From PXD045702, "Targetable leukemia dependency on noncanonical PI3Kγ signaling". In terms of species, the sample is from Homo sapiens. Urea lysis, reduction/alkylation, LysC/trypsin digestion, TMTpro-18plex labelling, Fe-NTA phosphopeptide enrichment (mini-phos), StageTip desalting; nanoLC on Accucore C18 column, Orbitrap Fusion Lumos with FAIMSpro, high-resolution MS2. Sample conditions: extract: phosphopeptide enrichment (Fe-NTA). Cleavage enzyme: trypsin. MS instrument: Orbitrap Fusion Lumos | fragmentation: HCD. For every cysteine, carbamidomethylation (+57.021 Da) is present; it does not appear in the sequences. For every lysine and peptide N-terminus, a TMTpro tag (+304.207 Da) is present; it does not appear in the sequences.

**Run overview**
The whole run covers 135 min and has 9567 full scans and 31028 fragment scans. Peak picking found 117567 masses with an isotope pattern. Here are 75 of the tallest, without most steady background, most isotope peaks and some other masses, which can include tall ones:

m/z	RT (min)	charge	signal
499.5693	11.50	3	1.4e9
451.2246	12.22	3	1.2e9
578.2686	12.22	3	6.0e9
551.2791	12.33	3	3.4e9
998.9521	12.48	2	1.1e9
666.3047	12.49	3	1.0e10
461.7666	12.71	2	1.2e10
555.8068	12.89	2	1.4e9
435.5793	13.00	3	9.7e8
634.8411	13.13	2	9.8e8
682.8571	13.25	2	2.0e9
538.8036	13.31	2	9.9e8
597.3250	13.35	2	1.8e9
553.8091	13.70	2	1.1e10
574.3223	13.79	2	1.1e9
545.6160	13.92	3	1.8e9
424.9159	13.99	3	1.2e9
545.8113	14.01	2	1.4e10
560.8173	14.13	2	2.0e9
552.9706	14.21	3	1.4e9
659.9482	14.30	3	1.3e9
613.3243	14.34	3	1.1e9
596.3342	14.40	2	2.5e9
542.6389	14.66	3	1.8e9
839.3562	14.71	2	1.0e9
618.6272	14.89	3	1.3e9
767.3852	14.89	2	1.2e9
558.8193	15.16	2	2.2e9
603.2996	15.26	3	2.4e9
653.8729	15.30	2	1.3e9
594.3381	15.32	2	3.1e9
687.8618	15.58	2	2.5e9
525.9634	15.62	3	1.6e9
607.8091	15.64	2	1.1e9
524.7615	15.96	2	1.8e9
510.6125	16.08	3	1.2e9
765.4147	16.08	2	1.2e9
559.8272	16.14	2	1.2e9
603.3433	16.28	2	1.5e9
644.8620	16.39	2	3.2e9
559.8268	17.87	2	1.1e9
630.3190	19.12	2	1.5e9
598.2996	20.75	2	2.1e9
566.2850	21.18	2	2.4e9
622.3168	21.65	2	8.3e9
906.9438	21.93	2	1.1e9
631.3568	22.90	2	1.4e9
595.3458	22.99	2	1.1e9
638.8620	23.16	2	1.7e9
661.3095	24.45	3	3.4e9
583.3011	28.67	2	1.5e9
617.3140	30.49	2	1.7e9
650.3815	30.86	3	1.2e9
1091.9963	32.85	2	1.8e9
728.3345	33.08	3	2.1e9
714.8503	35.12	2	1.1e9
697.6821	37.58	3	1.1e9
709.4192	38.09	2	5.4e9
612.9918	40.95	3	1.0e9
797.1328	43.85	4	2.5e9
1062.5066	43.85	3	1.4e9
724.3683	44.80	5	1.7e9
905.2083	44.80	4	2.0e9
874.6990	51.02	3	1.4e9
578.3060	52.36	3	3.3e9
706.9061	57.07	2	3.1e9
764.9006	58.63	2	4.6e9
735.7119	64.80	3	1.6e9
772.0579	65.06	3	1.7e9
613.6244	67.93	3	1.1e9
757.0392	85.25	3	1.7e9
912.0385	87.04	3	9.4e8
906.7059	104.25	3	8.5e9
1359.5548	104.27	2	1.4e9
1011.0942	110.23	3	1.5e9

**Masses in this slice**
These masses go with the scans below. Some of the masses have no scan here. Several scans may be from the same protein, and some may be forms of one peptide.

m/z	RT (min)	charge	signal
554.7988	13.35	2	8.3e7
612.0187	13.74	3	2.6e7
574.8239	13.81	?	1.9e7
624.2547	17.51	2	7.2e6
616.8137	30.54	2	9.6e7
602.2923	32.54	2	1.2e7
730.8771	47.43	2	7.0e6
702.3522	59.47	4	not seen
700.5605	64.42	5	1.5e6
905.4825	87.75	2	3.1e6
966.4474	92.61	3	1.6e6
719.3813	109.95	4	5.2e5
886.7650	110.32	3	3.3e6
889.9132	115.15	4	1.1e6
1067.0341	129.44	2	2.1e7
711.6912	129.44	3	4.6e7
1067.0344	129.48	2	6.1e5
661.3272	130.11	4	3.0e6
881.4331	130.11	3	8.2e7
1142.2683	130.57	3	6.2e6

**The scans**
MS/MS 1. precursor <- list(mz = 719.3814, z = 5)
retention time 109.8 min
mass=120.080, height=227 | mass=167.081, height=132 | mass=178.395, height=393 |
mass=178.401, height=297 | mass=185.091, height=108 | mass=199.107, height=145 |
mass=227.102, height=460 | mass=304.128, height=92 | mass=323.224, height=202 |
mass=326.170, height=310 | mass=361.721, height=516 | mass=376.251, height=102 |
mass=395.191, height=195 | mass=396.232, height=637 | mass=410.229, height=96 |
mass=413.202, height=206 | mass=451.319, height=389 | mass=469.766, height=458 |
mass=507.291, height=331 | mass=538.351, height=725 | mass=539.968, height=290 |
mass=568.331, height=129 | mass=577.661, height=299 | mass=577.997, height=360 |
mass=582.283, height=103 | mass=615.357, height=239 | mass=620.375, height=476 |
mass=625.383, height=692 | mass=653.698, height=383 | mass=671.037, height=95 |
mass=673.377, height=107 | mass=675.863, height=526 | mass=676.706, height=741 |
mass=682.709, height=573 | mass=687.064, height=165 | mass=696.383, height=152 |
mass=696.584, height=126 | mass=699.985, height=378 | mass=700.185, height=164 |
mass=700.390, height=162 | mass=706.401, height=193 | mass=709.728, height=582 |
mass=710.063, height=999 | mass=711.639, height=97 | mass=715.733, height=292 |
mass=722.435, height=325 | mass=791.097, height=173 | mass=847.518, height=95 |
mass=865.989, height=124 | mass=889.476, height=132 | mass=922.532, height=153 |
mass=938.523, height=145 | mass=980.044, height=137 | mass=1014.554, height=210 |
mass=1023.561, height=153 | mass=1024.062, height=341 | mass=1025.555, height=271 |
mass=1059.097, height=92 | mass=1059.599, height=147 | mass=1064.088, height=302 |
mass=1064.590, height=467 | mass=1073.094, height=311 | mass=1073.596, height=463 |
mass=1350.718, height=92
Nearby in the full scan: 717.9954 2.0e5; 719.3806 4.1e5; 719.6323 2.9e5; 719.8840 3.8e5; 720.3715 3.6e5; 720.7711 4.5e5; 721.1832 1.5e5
Top hit: no confident match

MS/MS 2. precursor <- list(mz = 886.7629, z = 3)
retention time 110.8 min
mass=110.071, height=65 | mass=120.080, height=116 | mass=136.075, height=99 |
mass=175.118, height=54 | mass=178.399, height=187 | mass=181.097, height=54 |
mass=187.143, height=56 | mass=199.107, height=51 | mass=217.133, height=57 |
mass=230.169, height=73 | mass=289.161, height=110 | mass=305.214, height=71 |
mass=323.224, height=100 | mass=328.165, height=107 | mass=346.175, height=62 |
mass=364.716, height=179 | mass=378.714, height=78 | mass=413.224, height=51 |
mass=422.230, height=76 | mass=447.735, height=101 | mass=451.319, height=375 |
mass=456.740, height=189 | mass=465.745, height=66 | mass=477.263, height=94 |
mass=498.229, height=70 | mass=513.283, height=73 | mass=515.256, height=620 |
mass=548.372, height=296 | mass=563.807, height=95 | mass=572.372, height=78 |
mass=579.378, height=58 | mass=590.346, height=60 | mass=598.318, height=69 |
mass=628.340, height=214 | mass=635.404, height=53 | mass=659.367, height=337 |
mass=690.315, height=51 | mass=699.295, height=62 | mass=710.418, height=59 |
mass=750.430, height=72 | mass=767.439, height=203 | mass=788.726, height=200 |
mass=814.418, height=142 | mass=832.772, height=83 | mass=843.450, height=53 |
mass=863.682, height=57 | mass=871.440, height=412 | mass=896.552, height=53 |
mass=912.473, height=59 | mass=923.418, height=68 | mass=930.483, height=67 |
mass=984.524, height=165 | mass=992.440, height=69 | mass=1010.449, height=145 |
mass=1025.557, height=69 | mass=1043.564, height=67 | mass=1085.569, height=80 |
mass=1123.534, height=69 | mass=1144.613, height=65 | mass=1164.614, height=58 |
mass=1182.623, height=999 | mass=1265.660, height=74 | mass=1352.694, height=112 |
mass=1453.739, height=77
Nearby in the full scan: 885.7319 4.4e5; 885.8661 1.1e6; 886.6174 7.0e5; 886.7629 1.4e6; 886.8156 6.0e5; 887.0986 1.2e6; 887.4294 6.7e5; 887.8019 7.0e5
Top hit: GDLS[Phospho]PSSLTSM[Oxidation]PTLGWLPENR (almost certain)
Assigned peaks:
175.118	y1
181.097	internal-PT-H2O
199.107	internal-PT
289.161	y2
305.214	cleaved tag
477.263	b2
498.229	y4-NH3
515.256	y4
590.346	b3
628.340	y5
659.367	b4-H3PO4
690.315	y18 3+
814.418	y6
843.450	b6-H3PO4
871.440	y7
923.418	b6-H2O
930.483	b7-H3PO4
984.524	y8
1010.449	b7-H2O
1043.564	b8-H3PO4
1085.569	y9
1123.534	b8-H2O
1144.613	b9-H3PO4
1164.614	y10-H2O
1182.623	y10
1265.660	y11-CH4SO
1352.694	y12-CH4SO
1453.739	y13-CH4SO

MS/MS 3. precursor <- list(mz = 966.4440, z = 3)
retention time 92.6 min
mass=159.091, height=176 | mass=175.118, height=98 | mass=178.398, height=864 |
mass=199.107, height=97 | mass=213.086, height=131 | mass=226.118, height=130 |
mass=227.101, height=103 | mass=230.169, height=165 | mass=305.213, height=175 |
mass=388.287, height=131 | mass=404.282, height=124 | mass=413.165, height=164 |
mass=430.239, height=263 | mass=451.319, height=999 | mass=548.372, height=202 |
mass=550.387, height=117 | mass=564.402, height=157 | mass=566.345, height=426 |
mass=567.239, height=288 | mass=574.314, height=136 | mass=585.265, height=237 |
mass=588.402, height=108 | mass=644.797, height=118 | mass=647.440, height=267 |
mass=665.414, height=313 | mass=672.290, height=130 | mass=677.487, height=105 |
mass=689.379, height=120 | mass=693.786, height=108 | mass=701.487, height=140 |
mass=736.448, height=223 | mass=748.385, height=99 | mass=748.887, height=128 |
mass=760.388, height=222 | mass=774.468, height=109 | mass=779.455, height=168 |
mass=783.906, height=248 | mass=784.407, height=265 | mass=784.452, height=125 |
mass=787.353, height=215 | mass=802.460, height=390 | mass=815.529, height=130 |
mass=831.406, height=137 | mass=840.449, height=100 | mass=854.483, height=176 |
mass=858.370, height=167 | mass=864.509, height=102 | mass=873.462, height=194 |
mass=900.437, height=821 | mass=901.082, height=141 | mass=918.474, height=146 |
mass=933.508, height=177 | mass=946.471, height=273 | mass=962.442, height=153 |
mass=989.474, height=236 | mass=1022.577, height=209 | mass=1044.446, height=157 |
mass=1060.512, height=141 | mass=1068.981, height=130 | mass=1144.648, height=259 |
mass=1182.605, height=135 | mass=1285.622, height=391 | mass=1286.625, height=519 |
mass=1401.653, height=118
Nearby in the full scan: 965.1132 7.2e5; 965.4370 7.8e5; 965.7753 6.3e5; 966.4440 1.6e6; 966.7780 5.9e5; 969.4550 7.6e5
Top hit: S[Phospho]AEWWPGPAEDPQASAASGWPSAR via the M+2 peak (highly likely)
Assigned peaks:
159.091	W immonium
175.118	y1
305.213	cleaved tag
430.239	y4
574.314	b3-H3PO4
672.290	b3
831.406	y8
858.370	b4
946.471	b5-H3PO4
989.474	y10
1044.446	b5
1060.512	y11
1285.622	y13
1286.625	y13 isotope

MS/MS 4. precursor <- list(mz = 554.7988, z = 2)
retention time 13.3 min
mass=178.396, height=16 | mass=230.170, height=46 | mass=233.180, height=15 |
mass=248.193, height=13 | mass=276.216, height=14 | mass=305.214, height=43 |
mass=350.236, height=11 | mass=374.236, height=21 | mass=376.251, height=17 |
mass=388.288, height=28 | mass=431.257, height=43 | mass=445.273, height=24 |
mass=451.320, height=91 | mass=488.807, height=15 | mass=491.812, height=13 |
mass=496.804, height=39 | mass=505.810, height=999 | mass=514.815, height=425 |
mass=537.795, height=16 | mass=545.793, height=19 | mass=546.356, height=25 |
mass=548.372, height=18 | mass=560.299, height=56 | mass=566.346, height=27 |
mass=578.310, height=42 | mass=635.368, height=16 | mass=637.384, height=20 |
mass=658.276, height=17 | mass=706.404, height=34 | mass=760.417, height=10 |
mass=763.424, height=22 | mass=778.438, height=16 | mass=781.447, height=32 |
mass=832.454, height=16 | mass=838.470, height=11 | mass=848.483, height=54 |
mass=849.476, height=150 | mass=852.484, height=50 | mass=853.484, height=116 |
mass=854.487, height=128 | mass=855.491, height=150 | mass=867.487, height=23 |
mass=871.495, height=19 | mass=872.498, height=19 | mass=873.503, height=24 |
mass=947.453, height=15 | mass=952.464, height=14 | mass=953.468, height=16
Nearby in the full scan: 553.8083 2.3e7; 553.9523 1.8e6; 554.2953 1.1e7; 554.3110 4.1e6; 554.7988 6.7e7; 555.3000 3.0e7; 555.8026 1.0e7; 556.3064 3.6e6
Top hit: unidentified

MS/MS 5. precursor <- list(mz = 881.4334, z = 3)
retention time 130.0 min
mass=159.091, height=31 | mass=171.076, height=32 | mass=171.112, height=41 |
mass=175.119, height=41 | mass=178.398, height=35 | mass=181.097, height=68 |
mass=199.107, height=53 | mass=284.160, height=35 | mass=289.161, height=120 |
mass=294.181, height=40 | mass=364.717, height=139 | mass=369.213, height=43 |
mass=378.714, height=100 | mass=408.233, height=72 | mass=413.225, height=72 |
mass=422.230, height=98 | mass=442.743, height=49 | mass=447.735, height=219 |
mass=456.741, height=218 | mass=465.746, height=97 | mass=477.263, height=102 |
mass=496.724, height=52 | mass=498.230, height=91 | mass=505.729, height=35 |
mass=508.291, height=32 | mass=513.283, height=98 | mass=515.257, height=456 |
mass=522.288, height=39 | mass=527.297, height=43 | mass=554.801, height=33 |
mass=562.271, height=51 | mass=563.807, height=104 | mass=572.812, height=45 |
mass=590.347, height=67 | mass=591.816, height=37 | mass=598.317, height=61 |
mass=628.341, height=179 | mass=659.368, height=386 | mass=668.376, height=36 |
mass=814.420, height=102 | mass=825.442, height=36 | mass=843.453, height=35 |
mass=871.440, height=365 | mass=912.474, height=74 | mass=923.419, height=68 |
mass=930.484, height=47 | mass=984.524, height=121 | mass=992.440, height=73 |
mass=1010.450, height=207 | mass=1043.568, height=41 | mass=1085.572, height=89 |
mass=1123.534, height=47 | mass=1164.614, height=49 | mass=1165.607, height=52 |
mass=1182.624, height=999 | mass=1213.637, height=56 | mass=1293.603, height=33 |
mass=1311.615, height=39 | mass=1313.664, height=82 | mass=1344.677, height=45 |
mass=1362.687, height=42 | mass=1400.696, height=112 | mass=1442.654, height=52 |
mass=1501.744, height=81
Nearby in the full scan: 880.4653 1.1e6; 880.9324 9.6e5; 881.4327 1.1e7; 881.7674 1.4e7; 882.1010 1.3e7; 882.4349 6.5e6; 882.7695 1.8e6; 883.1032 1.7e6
Compared with scan 2, this peptide measures about 15.99 Da lighter. Recurring here: scan 2's y2, y4, y5, y6, y7, y8, y9 and y10.
Top hit: GDLS[Phospho]PSSLTSMPTLGWLPENR (almost certain)
Assigned peaks:
159.091	W immonium
171.112	internal-LG
175.119	y1
181.097	internal-PT-H2O
199.107	internal-PT
289.161	y2
369.213	internal-PTLG
477.263	b2
498.230	y4-NH3
515.257	y4
590.347	b3
591.816	y10 2+
628.341	y5
659.368	b4-H3PO4
668.376	internal-PTLGWL
814.420	y6
843.453	b6-H3PO4
871.440	y7
923.419	b6-H2O
930.484	b7-H3PO4
984.524	y8
1010.450	b7-H2O
1043.568	b8-H3PO4
1085.572	y9
1123.534	b8-H2O
1164.614	y10-H2O
1165.607	y10-NH3
1182.624	y10
1311.615	b10-H2O
1313.664	y11
1362.687	b11-H3PO4
1400.696	y12
1442.654	b11-H2O
1501.744	y13

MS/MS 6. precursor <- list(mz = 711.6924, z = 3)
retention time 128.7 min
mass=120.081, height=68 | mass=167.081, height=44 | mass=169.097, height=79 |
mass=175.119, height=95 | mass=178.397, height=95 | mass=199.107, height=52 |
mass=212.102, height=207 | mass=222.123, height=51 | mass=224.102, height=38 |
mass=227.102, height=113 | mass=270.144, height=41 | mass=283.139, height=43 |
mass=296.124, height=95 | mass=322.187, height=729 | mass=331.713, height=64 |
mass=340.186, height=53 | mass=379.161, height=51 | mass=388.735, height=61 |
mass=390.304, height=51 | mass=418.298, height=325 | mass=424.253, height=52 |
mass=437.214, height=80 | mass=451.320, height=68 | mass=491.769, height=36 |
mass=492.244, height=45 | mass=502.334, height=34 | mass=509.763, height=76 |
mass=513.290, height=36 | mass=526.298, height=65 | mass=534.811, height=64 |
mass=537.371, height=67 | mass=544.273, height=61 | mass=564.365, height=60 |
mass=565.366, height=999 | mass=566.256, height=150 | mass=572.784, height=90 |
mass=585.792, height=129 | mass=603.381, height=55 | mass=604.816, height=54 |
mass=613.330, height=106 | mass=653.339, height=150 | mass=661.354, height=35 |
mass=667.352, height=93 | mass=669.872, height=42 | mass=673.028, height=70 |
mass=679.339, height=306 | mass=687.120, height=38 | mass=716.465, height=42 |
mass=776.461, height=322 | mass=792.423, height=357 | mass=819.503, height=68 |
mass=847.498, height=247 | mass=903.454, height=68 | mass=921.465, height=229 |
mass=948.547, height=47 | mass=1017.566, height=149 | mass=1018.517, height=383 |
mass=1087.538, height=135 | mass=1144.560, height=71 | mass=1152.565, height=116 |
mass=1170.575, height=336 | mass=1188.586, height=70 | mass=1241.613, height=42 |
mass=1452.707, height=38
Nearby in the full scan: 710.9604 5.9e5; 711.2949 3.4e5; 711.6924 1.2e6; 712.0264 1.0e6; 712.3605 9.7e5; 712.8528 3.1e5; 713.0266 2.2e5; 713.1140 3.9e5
Top hit: LFPNATS[Phospho]PELLEDFR (almost certain)
Assigned peaks:
120.081	F immonium
175.119	y1
199.107	internal-PE-CO
212.102	internal-PN
227.102	internal-PE
283.139	internal-PNA
322.187	y2
340.186	internal-PEL
390.304	a1
418.298	b1
437.214	y3
509.763	y8 2+
537.371	a2
544.273	y9-H3PO4 2+
565.366	b2
566.256	y4
679.339	y5
776.461	b4
792.423	y6
819.503	a5
847.498	b5
903.454	y7-H2O
921.465	y7
948.547	b6
1017.566	b7-H3PO4
1018.517	y8
1087.538	y9-H3PO4
1188.586	y10-H3PO4

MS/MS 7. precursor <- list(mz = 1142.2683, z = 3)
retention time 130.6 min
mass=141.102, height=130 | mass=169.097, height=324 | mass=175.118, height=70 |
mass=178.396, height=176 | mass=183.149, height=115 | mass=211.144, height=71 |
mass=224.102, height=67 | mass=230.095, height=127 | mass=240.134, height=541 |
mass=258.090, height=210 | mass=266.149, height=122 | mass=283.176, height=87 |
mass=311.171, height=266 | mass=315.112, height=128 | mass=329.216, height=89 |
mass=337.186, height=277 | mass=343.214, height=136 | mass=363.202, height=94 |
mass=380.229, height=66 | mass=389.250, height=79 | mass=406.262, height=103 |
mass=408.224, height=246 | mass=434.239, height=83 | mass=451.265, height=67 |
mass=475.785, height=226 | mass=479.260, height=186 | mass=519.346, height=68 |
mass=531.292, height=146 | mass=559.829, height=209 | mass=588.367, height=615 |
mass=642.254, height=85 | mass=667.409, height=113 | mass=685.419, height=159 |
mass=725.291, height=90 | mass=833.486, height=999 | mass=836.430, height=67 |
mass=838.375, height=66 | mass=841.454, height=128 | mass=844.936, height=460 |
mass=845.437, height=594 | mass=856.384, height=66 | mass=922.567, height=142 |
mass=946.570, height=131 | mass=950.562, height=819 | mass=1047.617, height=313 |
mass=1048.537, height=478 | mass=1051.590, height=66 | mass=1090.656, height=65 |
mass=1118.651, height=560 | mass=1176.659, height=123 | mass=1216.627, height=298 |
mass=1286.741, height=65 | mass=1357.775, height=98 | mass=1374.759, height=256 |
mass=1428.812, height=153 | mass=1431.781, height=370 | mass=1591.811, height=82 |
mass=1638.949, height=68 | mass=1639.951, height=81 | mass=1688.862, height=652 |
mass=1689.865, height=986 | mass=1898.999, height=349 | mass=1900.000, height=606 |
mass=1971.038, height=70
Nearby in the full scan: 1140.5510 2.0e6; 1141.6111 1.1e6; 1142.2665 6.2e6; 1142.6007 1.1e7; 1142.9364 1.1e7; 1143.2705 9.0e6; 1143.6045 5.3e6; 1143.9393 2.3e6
Top hit: TIS[Phospho]PPPAPAPAAAPLPCGPTETIPSFLLTR (almost certain)
Assigned peaks:
141.102	internal-PA-CO
169.097	internal-PA
175.118	y1
183.149	internal-PL-CO
211.144	internal-PL
230.095	internal-PC-CO
240.134	internal-APA
258.090	internal-PC
266.149	internal-PPA
311.171	internal-APAA
315.112	internal-PCG
337.186	internal-PAPA
363.202	internal-PPPA
389.250	y3
406.262	b1
408.224	internal-PAPAA
434.239	internal-PPAPA
479.260	internal-PAPAAA
519.346	b2
531.292	internal-PPPAPA
588.367	b3-H3PO4
642.254	internal-PCGPTE
685.419	b4-H3PO4
833.486	y7
836.430	y15-NH3 2+
844.936	y15 2+
845.437	y15 2+ isotope
946.570	y8
950.562	b7-H3PO4
1047.617	y9
1048.537	b7
1118.651	b9-H3PO4
1176.659	y10
1216.627	b9
1286.741	b11-H3PO4
1357.775	b12-H3PO4
1374.759	y12
1428.812	b13-H3PO4
1431.781	y13
1591.811	y14
1638.949	b15-H3PO4
1639.951	b15-H3PO4 isotope
1688.862	y15
1689.865	y15 isotope
1898.999	y17
1900.000	y17 isotope

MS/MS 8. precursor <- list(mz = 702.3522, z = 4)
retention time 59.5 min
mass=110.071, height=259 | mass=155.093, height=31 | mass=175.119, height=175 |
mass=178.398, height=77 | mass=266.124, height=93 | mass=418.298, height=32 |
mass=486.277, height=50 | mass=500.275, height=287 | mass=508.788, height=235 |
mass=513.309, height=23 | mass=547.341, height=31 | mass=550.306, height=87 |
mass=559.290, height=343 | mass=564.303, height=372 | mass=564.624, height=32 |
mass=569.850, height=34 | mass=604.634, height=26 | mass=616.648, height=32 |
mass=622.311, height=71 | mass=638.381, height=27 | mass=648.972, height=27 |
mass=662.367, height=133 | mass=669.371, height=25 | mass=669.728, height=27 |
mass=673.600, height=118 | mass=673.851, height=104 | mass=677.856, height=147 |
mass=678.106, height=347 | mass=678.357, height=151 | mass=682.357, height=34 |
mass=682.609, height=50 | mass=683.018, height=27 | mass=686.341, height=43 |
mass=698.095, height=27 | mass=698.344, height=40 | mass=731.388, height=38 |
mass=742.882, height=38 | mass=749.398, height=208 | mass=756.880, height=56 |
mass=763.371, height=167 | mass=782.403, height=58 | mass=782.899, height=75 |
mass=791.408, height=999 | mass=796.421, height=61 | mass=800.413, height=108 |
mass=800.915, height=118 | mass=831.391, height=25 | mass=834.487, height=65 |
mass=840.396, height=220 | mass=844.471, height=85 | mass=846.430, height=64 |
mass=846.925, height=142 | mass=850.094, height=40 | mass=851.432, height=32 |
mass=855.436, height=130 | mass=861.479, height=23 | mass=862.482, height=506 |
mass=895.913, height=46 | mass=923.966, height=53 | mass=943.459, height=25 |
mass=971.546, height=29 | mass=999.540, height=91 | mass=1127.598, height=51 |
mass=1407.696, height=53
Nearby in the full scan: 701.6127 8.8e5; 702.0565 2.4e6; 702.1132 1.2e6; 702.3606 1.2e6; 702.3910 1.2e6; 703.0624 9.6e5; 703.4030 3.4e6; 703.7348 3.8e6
Top hit: LEDSLHQPLQGS[Phospho]PTRPASAFDR (almost certain)
Assigned peaks:
110.071	H immonium
175.119	y1
266.124	internal-HQ
418.298	b1
500.275	b6 2+
547.341	b2
559.290	y10 2+
564.303	b7 2+
622.311	y12-H3PO4 2+
648.972	y17 3+
662.367	b3
669.371	b9 2+
677.856	prec-H3PO4 4+
678.106	prec-H3PO4 4+ isotope
678.357	prec-H3PO4 4+ 2nd isotope
686.341	y13-H3PO4 2+
698.095	prec-NH3 4+
698.344	prec-NH3 4+ isotope
731.388	b4-H2O
742.882	y14-H3PO4 2+
749.398	b4
763.371	y7
791.408	y15-H3PO4 2+
796.421	b12-H3PO4 2+
831.391	y15-H2O 2+
834.487	a5
840.396	y15 2+
844.471	b5-H2O
855.436	y16-H3PO4 2+
862.482	b5
895.913	y16-NH3 2+
923.966	y17-H3PO4 2+
971.546	a6
999.540	b6
1127.598	b7

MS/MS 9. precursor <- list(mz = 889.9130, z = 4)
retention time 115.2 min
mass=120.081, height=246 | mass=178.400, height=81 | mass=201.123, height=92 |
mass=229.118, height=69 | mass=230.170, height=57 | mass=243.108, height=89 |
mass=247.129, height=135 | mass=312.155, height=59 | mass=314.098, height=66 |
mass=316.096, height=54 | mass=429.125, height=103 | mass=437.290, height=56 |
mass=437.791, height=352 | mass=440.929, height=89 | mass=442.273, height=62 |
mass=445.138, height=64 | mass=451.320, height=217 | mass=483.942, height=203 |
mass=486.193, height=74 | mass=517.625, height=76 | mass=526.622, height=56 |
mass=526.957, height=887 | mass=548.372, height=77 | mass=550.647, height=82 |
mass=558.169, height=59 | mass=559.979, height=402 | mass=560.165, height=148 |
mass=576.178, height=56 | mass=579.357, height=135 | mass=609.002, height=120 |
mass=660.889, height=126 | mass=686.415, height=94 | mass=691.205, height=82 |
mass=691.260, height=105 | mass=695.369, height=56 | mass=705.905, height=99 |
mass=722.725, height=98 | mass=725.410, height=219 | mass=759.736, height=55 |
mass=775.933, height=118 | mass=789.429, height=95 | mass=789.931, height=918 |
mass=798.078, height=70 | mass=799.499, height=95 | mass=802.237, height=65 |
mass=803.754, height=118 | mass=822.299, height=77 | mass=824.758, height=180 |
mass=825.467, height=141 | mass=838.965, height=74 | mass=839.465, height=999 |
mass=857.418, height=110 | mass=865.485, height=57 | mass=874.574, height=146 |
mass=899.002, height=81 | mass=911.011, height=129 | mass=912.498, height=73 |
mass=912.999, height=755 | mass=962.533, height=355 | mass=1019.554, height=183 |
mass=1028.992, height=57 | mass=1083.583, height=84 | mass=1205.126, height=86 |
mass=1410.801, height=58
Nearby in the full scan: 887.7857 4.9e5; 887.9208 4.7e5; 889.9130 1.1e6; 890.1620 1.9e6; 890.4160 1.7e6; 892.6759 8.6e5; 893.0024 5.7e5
Top hit: HKPWYEEVFVNQQDVEMMS[Phospho]DEDL (almost certain)
Assigned peaks:
120.081	F immonium
229.118	y2-H2O
243.108	internal-NQ
247.129	y2
437.791	b2 2+
440.929	b5 3+
442.273	b1
483.942	b6 3+
486.193	internal-NQQD
526.957	b7 3+
559.979	b8 3+
579.357	b4 2+
609.002	b9 3+
660.889	b5 2+
691.260	y6-H3PO4
722.725	b12 3+
725.410	b6 2+
789.931	b7 2+
803.754	b14 3+
822.299	y7-H3PO4
839.465	b8 2+
874.574	b2
912.999	b9 2+
962.533	b10 2+
1019.554	b11 2+
1083.583	b12 2+
1205.126	b14 2+

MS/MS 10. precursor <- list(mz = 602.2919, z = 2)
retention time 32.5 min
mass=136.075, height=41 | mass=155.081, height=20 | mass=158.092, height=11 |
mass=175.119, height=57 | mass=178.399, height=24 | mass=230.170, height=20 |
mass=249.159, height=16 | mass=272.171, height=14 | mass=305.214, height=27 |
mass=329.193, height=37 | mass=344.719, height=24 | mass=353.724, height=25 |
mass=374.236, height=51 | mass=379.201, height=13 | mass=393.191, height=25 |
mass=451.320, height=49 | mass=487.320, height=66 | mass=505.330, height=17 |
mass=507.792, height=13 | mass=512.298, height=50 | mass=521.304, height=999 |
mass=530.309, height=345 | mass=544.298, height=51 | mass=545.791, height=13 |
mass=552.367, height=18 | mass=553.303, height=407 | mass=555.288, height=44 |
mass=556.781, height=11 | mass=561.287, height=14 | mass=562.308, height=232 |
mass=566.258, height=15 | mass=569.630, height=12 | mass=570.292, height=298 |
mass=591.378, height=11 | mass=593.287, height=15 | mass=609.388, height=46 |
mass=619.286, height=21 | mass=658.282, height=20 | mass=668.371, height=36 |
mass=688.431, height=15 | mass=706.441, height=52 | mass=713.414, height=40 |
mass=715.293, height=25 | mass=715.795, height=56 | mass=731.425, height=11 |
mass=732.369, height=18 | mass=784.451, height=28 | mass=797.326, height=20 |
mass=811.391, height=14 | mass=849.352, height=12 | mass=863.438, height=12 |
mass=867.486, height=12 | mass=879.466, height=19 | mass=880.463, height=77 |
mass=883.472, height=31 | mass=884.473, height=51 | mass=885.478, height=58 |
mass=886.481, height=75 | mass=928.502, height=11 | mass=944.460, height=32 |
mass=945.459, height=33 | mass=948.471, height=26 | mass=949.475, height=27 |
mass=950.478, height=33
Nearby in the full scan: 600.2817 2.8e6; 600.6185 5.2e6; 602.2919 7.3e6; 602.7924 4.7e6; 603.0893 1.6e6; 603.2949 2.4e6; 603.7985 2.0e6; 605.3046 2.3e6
Top hit: S[Phospho]LPEAM[Oxidation]R (almost certain)
Assigned peaks:
158.092	y1-NH3
175.119	y1
305.214	cleaved tag
329.193	y3-CH4SO
393.191	y3
487.320	b2-H3PO4
553.303	prec-H3PO4 2+
555.288	y5-CH4SO
570.292	prec-CH4SO 2+
593.287	prec-H2O 2+
619.286	y5
668.371	y6-CH4SO
713.414	b4-H3PO4
732.369	y6
784.451	b5-H3PO4
811.391	b4

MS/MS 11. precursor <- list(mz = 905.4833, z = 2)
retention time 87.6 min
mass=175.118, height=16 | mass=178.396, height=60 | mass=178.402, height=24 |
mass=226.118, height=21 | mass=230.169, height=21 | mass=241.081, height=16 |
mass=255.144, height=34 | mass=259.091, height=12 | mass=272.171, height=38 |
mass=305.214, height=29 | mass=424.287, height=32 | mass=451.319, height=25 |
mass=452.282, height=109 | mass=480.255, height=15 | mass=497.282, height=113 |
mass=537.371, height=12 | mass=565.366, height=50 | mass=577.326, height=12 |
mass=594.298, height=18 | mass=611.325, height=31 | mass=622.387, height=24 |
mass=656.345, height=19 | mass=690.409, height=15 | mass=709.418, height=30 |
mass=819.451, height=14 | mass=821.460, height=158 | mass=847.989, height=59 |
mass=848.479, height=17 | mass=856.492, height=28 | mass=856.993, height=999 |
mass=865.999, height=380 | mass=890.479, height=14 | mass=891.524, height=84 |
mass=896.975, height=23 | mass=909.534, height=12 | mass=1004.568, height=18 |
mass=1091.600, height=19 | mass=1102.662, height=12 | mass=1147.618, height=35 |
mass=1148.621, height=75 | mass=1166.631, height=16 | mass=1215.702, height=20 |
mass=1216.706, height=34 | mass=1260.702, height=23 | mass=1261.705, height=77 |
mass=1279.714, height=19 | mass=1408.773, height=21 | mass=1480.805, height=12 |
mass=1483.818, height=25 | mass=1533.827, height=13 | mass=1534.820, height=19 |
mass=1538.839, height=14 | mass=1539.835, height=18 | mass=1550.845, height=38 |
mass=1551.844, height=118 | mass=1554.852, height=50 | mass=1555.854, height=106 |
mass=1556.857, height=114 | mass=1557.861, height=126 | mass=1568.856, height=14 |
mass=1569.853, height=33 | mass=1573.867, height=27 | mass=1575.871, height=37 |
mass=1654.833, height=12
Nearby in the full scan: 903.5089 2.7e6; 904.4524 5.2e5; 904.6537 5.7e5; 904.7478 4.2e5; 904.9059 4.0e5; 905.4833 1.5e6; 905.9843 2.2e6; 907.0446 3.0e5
Top hit: FIGSIS[Phospho]PLNPQPR (almost certain)
Assigned peaks:
175.118	y1
255.144	y2-NH3
272.171	y2
305.214	cleaved tag
424.287	a1
452.282	b1
480.255	y4-NH3
497.282	y4
537.371	a2
565.366	b2
594.298	y5-NH3
611.325	y5
622.387	b3
709.418	b4
821.460	y7
856.492	prec-H3PO4 2+
890.479	y8-H3PO4
891.524	b6-H3PO4
896.975	prec-NH3 2+
1147.618	y11-H3PO4
1215.702	b9-H3PO4
1260.702	y12-H3PO4

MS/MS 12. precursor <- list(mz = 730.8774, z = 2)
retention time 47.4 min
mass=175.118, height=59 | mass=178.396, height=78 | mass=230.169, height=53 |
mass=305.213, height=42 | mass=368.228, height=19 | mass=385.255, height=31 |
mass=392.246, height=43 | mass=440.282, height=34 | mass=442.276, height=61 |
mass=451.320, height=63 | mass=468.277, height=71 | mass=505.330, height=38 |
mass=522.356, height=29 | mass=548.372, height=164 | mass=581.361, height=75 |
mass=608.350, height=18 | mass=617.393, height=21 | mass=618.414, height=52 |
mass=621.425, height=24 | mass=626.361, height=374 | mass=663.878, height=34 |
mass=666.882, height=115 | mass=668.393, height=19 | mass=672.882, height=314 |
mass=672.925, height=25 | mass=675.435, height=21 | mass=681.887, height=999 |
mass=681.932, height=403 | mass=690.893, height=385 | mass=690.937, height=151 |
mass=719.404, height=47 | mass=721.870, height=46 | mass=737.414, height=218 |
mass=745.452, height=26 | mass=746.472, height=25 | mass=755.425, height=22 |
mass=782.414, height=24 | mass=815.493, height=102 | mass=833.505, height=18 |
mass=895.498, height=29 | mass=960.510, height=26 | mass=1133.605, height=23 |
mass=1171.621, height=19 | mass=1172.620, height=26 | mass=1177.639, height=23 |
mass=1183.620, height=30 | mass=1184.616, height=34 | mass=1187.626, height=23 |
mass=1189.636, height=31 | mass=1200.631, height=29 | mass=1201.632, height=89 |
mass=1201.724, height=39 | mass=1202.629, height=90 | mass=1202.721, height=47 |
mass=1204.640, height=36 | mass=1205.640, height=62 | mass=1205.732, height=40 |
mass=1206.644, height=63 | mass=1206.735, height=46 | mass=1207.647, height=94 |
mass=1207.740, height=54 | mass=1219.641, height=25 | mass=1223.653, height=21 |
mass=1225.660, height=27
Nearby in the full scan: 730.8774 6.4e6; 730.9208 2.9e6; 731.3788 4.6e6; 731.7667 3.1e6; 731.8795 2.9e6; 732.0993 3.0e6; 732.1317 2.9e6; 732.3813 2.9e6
Top hit: YLSS[Phospho]PSGPLR (almost certain)
Assigned peaks:
175.118	y1
305.213	cleaved tag
368.228	y3-NH3
385.255	y3
440.282	a1
442.276	y4
468.277	b1
581.361	b2
608.350	y6-H2O
626.361	y6
668.393	b3
681.887	prec-H3PO4 2+
721.870	prec-H2O 2+
737.414	b4-H3PO4
782.414	y8-H3PO4
895.498	y9-H3PO4

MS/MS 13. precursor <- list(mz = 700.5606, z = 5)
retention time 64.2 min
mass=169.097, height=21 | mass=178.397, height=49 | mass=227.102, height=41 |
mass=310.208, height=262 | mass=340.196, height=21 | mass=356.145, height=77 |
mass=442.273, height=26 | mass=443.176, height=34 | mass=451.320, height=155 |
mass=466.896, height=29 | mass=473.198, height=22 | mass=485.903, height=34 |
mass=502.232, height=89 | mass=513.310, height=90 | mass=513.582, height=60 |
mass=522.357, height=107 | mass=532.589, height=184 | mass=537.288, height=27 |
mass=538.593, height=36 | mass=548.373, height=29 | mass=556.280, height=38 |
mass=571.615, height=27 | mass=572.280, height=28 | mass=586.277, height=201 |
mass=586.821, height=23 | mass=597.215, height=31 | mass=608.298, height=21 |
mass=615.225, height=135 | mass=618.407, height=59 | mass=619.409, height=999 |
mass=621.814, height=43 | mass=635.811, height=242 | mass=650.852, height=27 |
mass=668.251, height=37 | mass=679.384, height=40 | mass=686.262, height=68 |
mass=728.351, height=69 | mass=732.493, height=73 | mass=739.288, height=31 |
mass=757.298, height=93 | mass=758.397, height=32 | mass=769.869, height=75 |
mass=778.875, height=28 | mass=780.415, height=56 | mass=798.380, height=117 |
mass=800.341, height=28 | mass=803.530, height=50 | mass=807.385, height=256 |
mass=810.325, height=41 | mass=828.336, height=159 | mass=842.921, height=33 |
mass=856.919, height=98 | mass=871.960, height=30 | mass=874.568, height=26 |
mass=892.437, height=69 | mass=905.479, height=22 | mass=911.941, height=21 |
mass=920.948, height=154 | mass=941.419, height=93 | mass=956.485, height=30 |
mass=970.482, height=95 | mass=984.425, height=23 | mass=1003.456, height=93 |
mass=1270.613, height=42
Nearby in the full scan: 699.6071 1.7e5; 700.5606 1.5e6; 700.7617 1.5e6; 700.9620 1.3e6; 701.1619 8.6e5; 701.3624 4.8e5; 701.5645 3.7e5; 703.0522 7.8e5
Top hit: HAPS[Phospho]PEPAVQGTGVAGVPEESGDAAAIPAK (almost certain)
Assigned peaks:
169.097	internal-AP
227.102	internal-PE
310.208	y3 2+
340.196	b4-H3PO4 2+
356.145	internal-PEE
442.273	b1
443.176	internal-PEES
451.320	y1
502.232	b6 2+
513.310	b2
522.357	y2
537.288	b8-H3PO4 2+
586.277	b8 2+
586.821	b9-H3PO4 2+
615.225	internal-PEESGD
619.409	y3
635.811	b9 2+
650.852	b10-H3PO4 2+
679.384	b4-H3PO4
728.351	b11 2+
732.493	y4
758.397	b13-H3PO4 2+
769.869	b12-H2O 2+
778.875	b12 2+
780.415	y13 2+
798.380	b13-H2O 2+
803.530	y5
807.385	b13 2+
856.919	b14 2+
871.960	b16-H3PO4 2+
874.568	y6
892.437	b15 2+
905.479	b6-H3PO4
911.941	b16-H2O 2+
920.948	b16 2+
970.482	b17 2+
1003.456	b6
1270.613	b9

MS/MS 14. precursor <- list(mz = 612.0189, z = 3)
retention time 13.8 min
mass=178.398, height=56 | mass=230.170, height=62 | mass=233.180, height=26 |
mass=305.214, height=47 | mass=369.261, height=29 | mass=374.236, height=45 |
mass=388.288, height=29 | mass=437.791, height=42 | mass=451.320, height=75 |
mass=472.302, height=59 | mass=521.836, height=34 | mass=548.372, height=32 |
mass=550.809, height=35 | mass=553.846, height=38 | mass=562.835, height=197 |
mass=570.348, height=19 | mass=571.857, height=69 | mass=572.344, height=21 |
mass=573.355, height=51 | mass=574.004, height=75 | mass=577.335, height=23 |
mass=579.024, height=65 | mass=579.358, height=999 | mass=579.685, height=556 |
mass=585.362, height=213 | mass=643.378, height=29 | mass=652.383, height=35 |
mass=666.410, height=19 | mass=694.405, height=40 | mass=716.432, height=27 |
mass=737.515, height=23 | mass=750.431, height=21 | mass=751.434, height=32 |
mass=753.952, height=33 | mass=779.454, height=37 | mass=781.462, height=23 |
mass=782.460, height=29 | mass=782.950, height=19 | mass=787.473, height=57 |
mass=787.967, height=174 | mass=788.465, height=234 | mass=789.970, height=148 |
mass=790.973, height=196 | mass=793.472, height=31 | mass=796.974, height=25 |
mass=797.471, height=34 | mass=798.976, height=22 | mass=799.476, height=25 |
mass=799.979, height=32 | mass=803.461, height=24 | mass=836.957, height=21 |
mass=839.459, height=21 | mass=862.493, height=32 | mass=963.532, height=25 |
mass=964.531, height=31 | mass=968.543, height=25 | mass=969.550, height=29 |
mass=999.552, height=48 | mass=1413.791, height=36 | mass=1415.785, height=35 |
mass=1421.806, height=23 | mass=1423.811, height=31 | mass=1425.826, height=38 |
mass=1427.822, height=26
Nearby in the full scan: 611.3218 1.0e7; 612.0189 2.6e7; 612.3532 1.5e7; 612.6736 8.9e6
Top hit: KHS[Phospho]VNEK (more likely than not)
Assigned peaks:
305.214	cleaved tag
369.261	b1 2+
437.791	b2 2+
451.320	y1
472.302	b3-H3PO4 2+
521.836	b4-H3PO4 2+
579.358	prec-H3PO4 3+
643.378	b6-H3PO4 2+
694.405	y3
737.515	b1
793.472	y4
862.493	y5-H3PO4
999.552	y6-H3PO4

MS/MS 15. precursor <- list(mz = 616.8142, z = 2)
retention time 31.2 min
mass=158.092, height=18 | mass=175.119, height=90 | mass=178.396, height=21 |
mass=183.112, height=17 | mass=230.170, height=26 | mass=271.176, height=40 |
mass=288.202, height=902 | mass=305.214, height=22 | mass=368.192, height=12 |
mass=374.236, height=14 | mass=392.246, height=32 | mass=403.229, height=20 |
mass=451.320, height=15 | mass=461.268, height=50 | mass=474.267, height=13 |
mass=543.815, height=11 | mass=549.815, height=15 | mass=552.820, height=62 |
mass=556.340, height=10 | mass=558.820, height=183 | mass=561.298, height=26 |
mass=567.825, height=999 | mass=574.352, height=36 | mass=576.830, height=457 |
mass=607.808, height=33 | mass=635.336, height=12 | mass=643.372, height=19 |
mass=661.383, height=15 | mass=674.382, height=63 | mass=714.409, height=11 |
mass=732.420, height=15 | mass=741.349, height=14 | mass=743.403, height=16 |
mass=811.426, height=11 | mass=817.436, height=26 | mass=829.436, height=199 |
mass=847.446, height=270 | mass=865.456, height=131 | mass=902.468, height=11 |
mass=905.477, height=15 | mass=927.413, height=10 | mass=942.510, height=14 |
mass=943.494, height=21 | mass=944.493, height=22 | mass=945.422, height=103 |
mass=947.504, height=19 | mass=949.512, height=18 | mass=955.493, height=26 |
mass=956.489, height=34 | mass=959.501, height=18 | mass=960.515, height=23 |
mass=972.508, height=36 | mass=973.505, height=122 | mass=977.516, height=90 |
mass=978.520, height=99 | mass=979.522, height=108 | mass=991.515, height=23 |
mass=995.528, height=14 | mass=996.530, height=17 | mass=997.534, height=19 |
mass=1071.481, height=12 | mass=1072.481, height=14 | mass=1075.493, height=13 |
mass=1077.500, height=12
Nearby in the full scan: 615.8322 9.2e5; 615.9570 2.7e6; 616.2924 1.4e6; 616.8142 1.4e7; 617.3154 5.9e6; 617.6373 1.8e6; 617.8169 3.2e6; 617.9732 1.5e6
Top hit: SS[Phospho]LSADLR (highly likely)
Assigned peaks:
158.092	y1-NH3
175.119	y1
271.176	y2-NH3
288.202	y2
305.214	cleaved tag
392.246	b1
403.229	y3
461.268	b2-H3PO4
474.267	y4
561.298	y5
567.825	prec-H3PO4 2+
574.352	b3-H3PO4
607.808	prec-H2O 2+
661.383	b4-H3PO4
674.382	y6
732.420	b5-H3PO4
741.349	b4-H2O
743.403	y7-H3PO4
847.446	b6-H3PO4
927.413	b6-H2O
945.422	b6

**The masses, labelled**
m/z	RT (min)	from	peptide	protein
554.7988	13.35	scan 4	unassigned	-
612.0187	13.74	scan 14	KHS[Phospho]VNEK (uncertain)	FAM111A, if the peptide is right
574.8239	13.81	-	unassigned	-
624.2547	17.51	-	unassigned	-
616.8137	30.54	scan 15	SS[Phospho]LSADLR	AKNA
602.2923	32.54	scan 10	S[Phospho]LPEAM[Oxidation]R	AKNA
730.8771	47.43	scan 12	YLSS[Phospho]PSGPLR	AKNA
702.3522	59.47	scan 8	LEDSLHQPLQGS[Phospho]PTRPASAFDR	AKNA
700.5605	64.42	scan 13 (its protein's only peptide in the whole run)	HAPS[Phospho]PEPAVQGTGVAGVPEESGDAAAIPAK	UNG (rests on one peptide)
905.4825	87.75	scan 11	FIGSIS[Phospho]PLNPQPR	AKNA
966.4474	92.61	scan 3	S[Phospho]AEWWPGPAEDPQASAASGWPSAR via the M+2 peak	AKNA
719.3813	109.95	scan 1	unassigned	-
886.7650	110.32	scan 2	GDLS[Phospho]PSSLTSM[Oxidation]PTLGWLPENR	AKNA
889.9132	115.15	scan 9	HKPWYEEVFVNQQDVEMMS[Phospho]DEDL	FAM111A
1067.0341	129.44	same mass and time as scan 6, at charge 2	LFPNATS[Phospho]PELLEDFR	AKNA
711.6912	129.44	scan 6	LFPNATS[Phospho]PELLEDFR	AKNA
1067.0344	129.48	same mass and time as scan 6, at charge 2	LFPNATS[Phospho]PELLEDFR	AKNA
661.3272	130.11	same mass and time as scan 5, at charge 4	GDLS[Phospho]PSSLTSMPTLGWLPENR	AKNA
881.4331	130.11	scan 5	GDLS[Phospho]PSSLTSMPTLGWLPENR	AKNA
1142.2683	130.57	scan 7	TIS[Phospho]PPPAPAPAAAPLPCGPTETIPSFLLTR	AKNA

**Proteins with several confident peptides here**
- Scans 2, 3, 5, 6, 7, 8, 10, 11, 12 and 15: 9 peptides of Microtubule organization protein AKNA (AKNA, Q7Z591). These scans cover residues 46-60, 311-323, 507-551, 770-776, 994-1003, 1041-1070, 1091-1112 and 1421-1428 of its 1439 residues.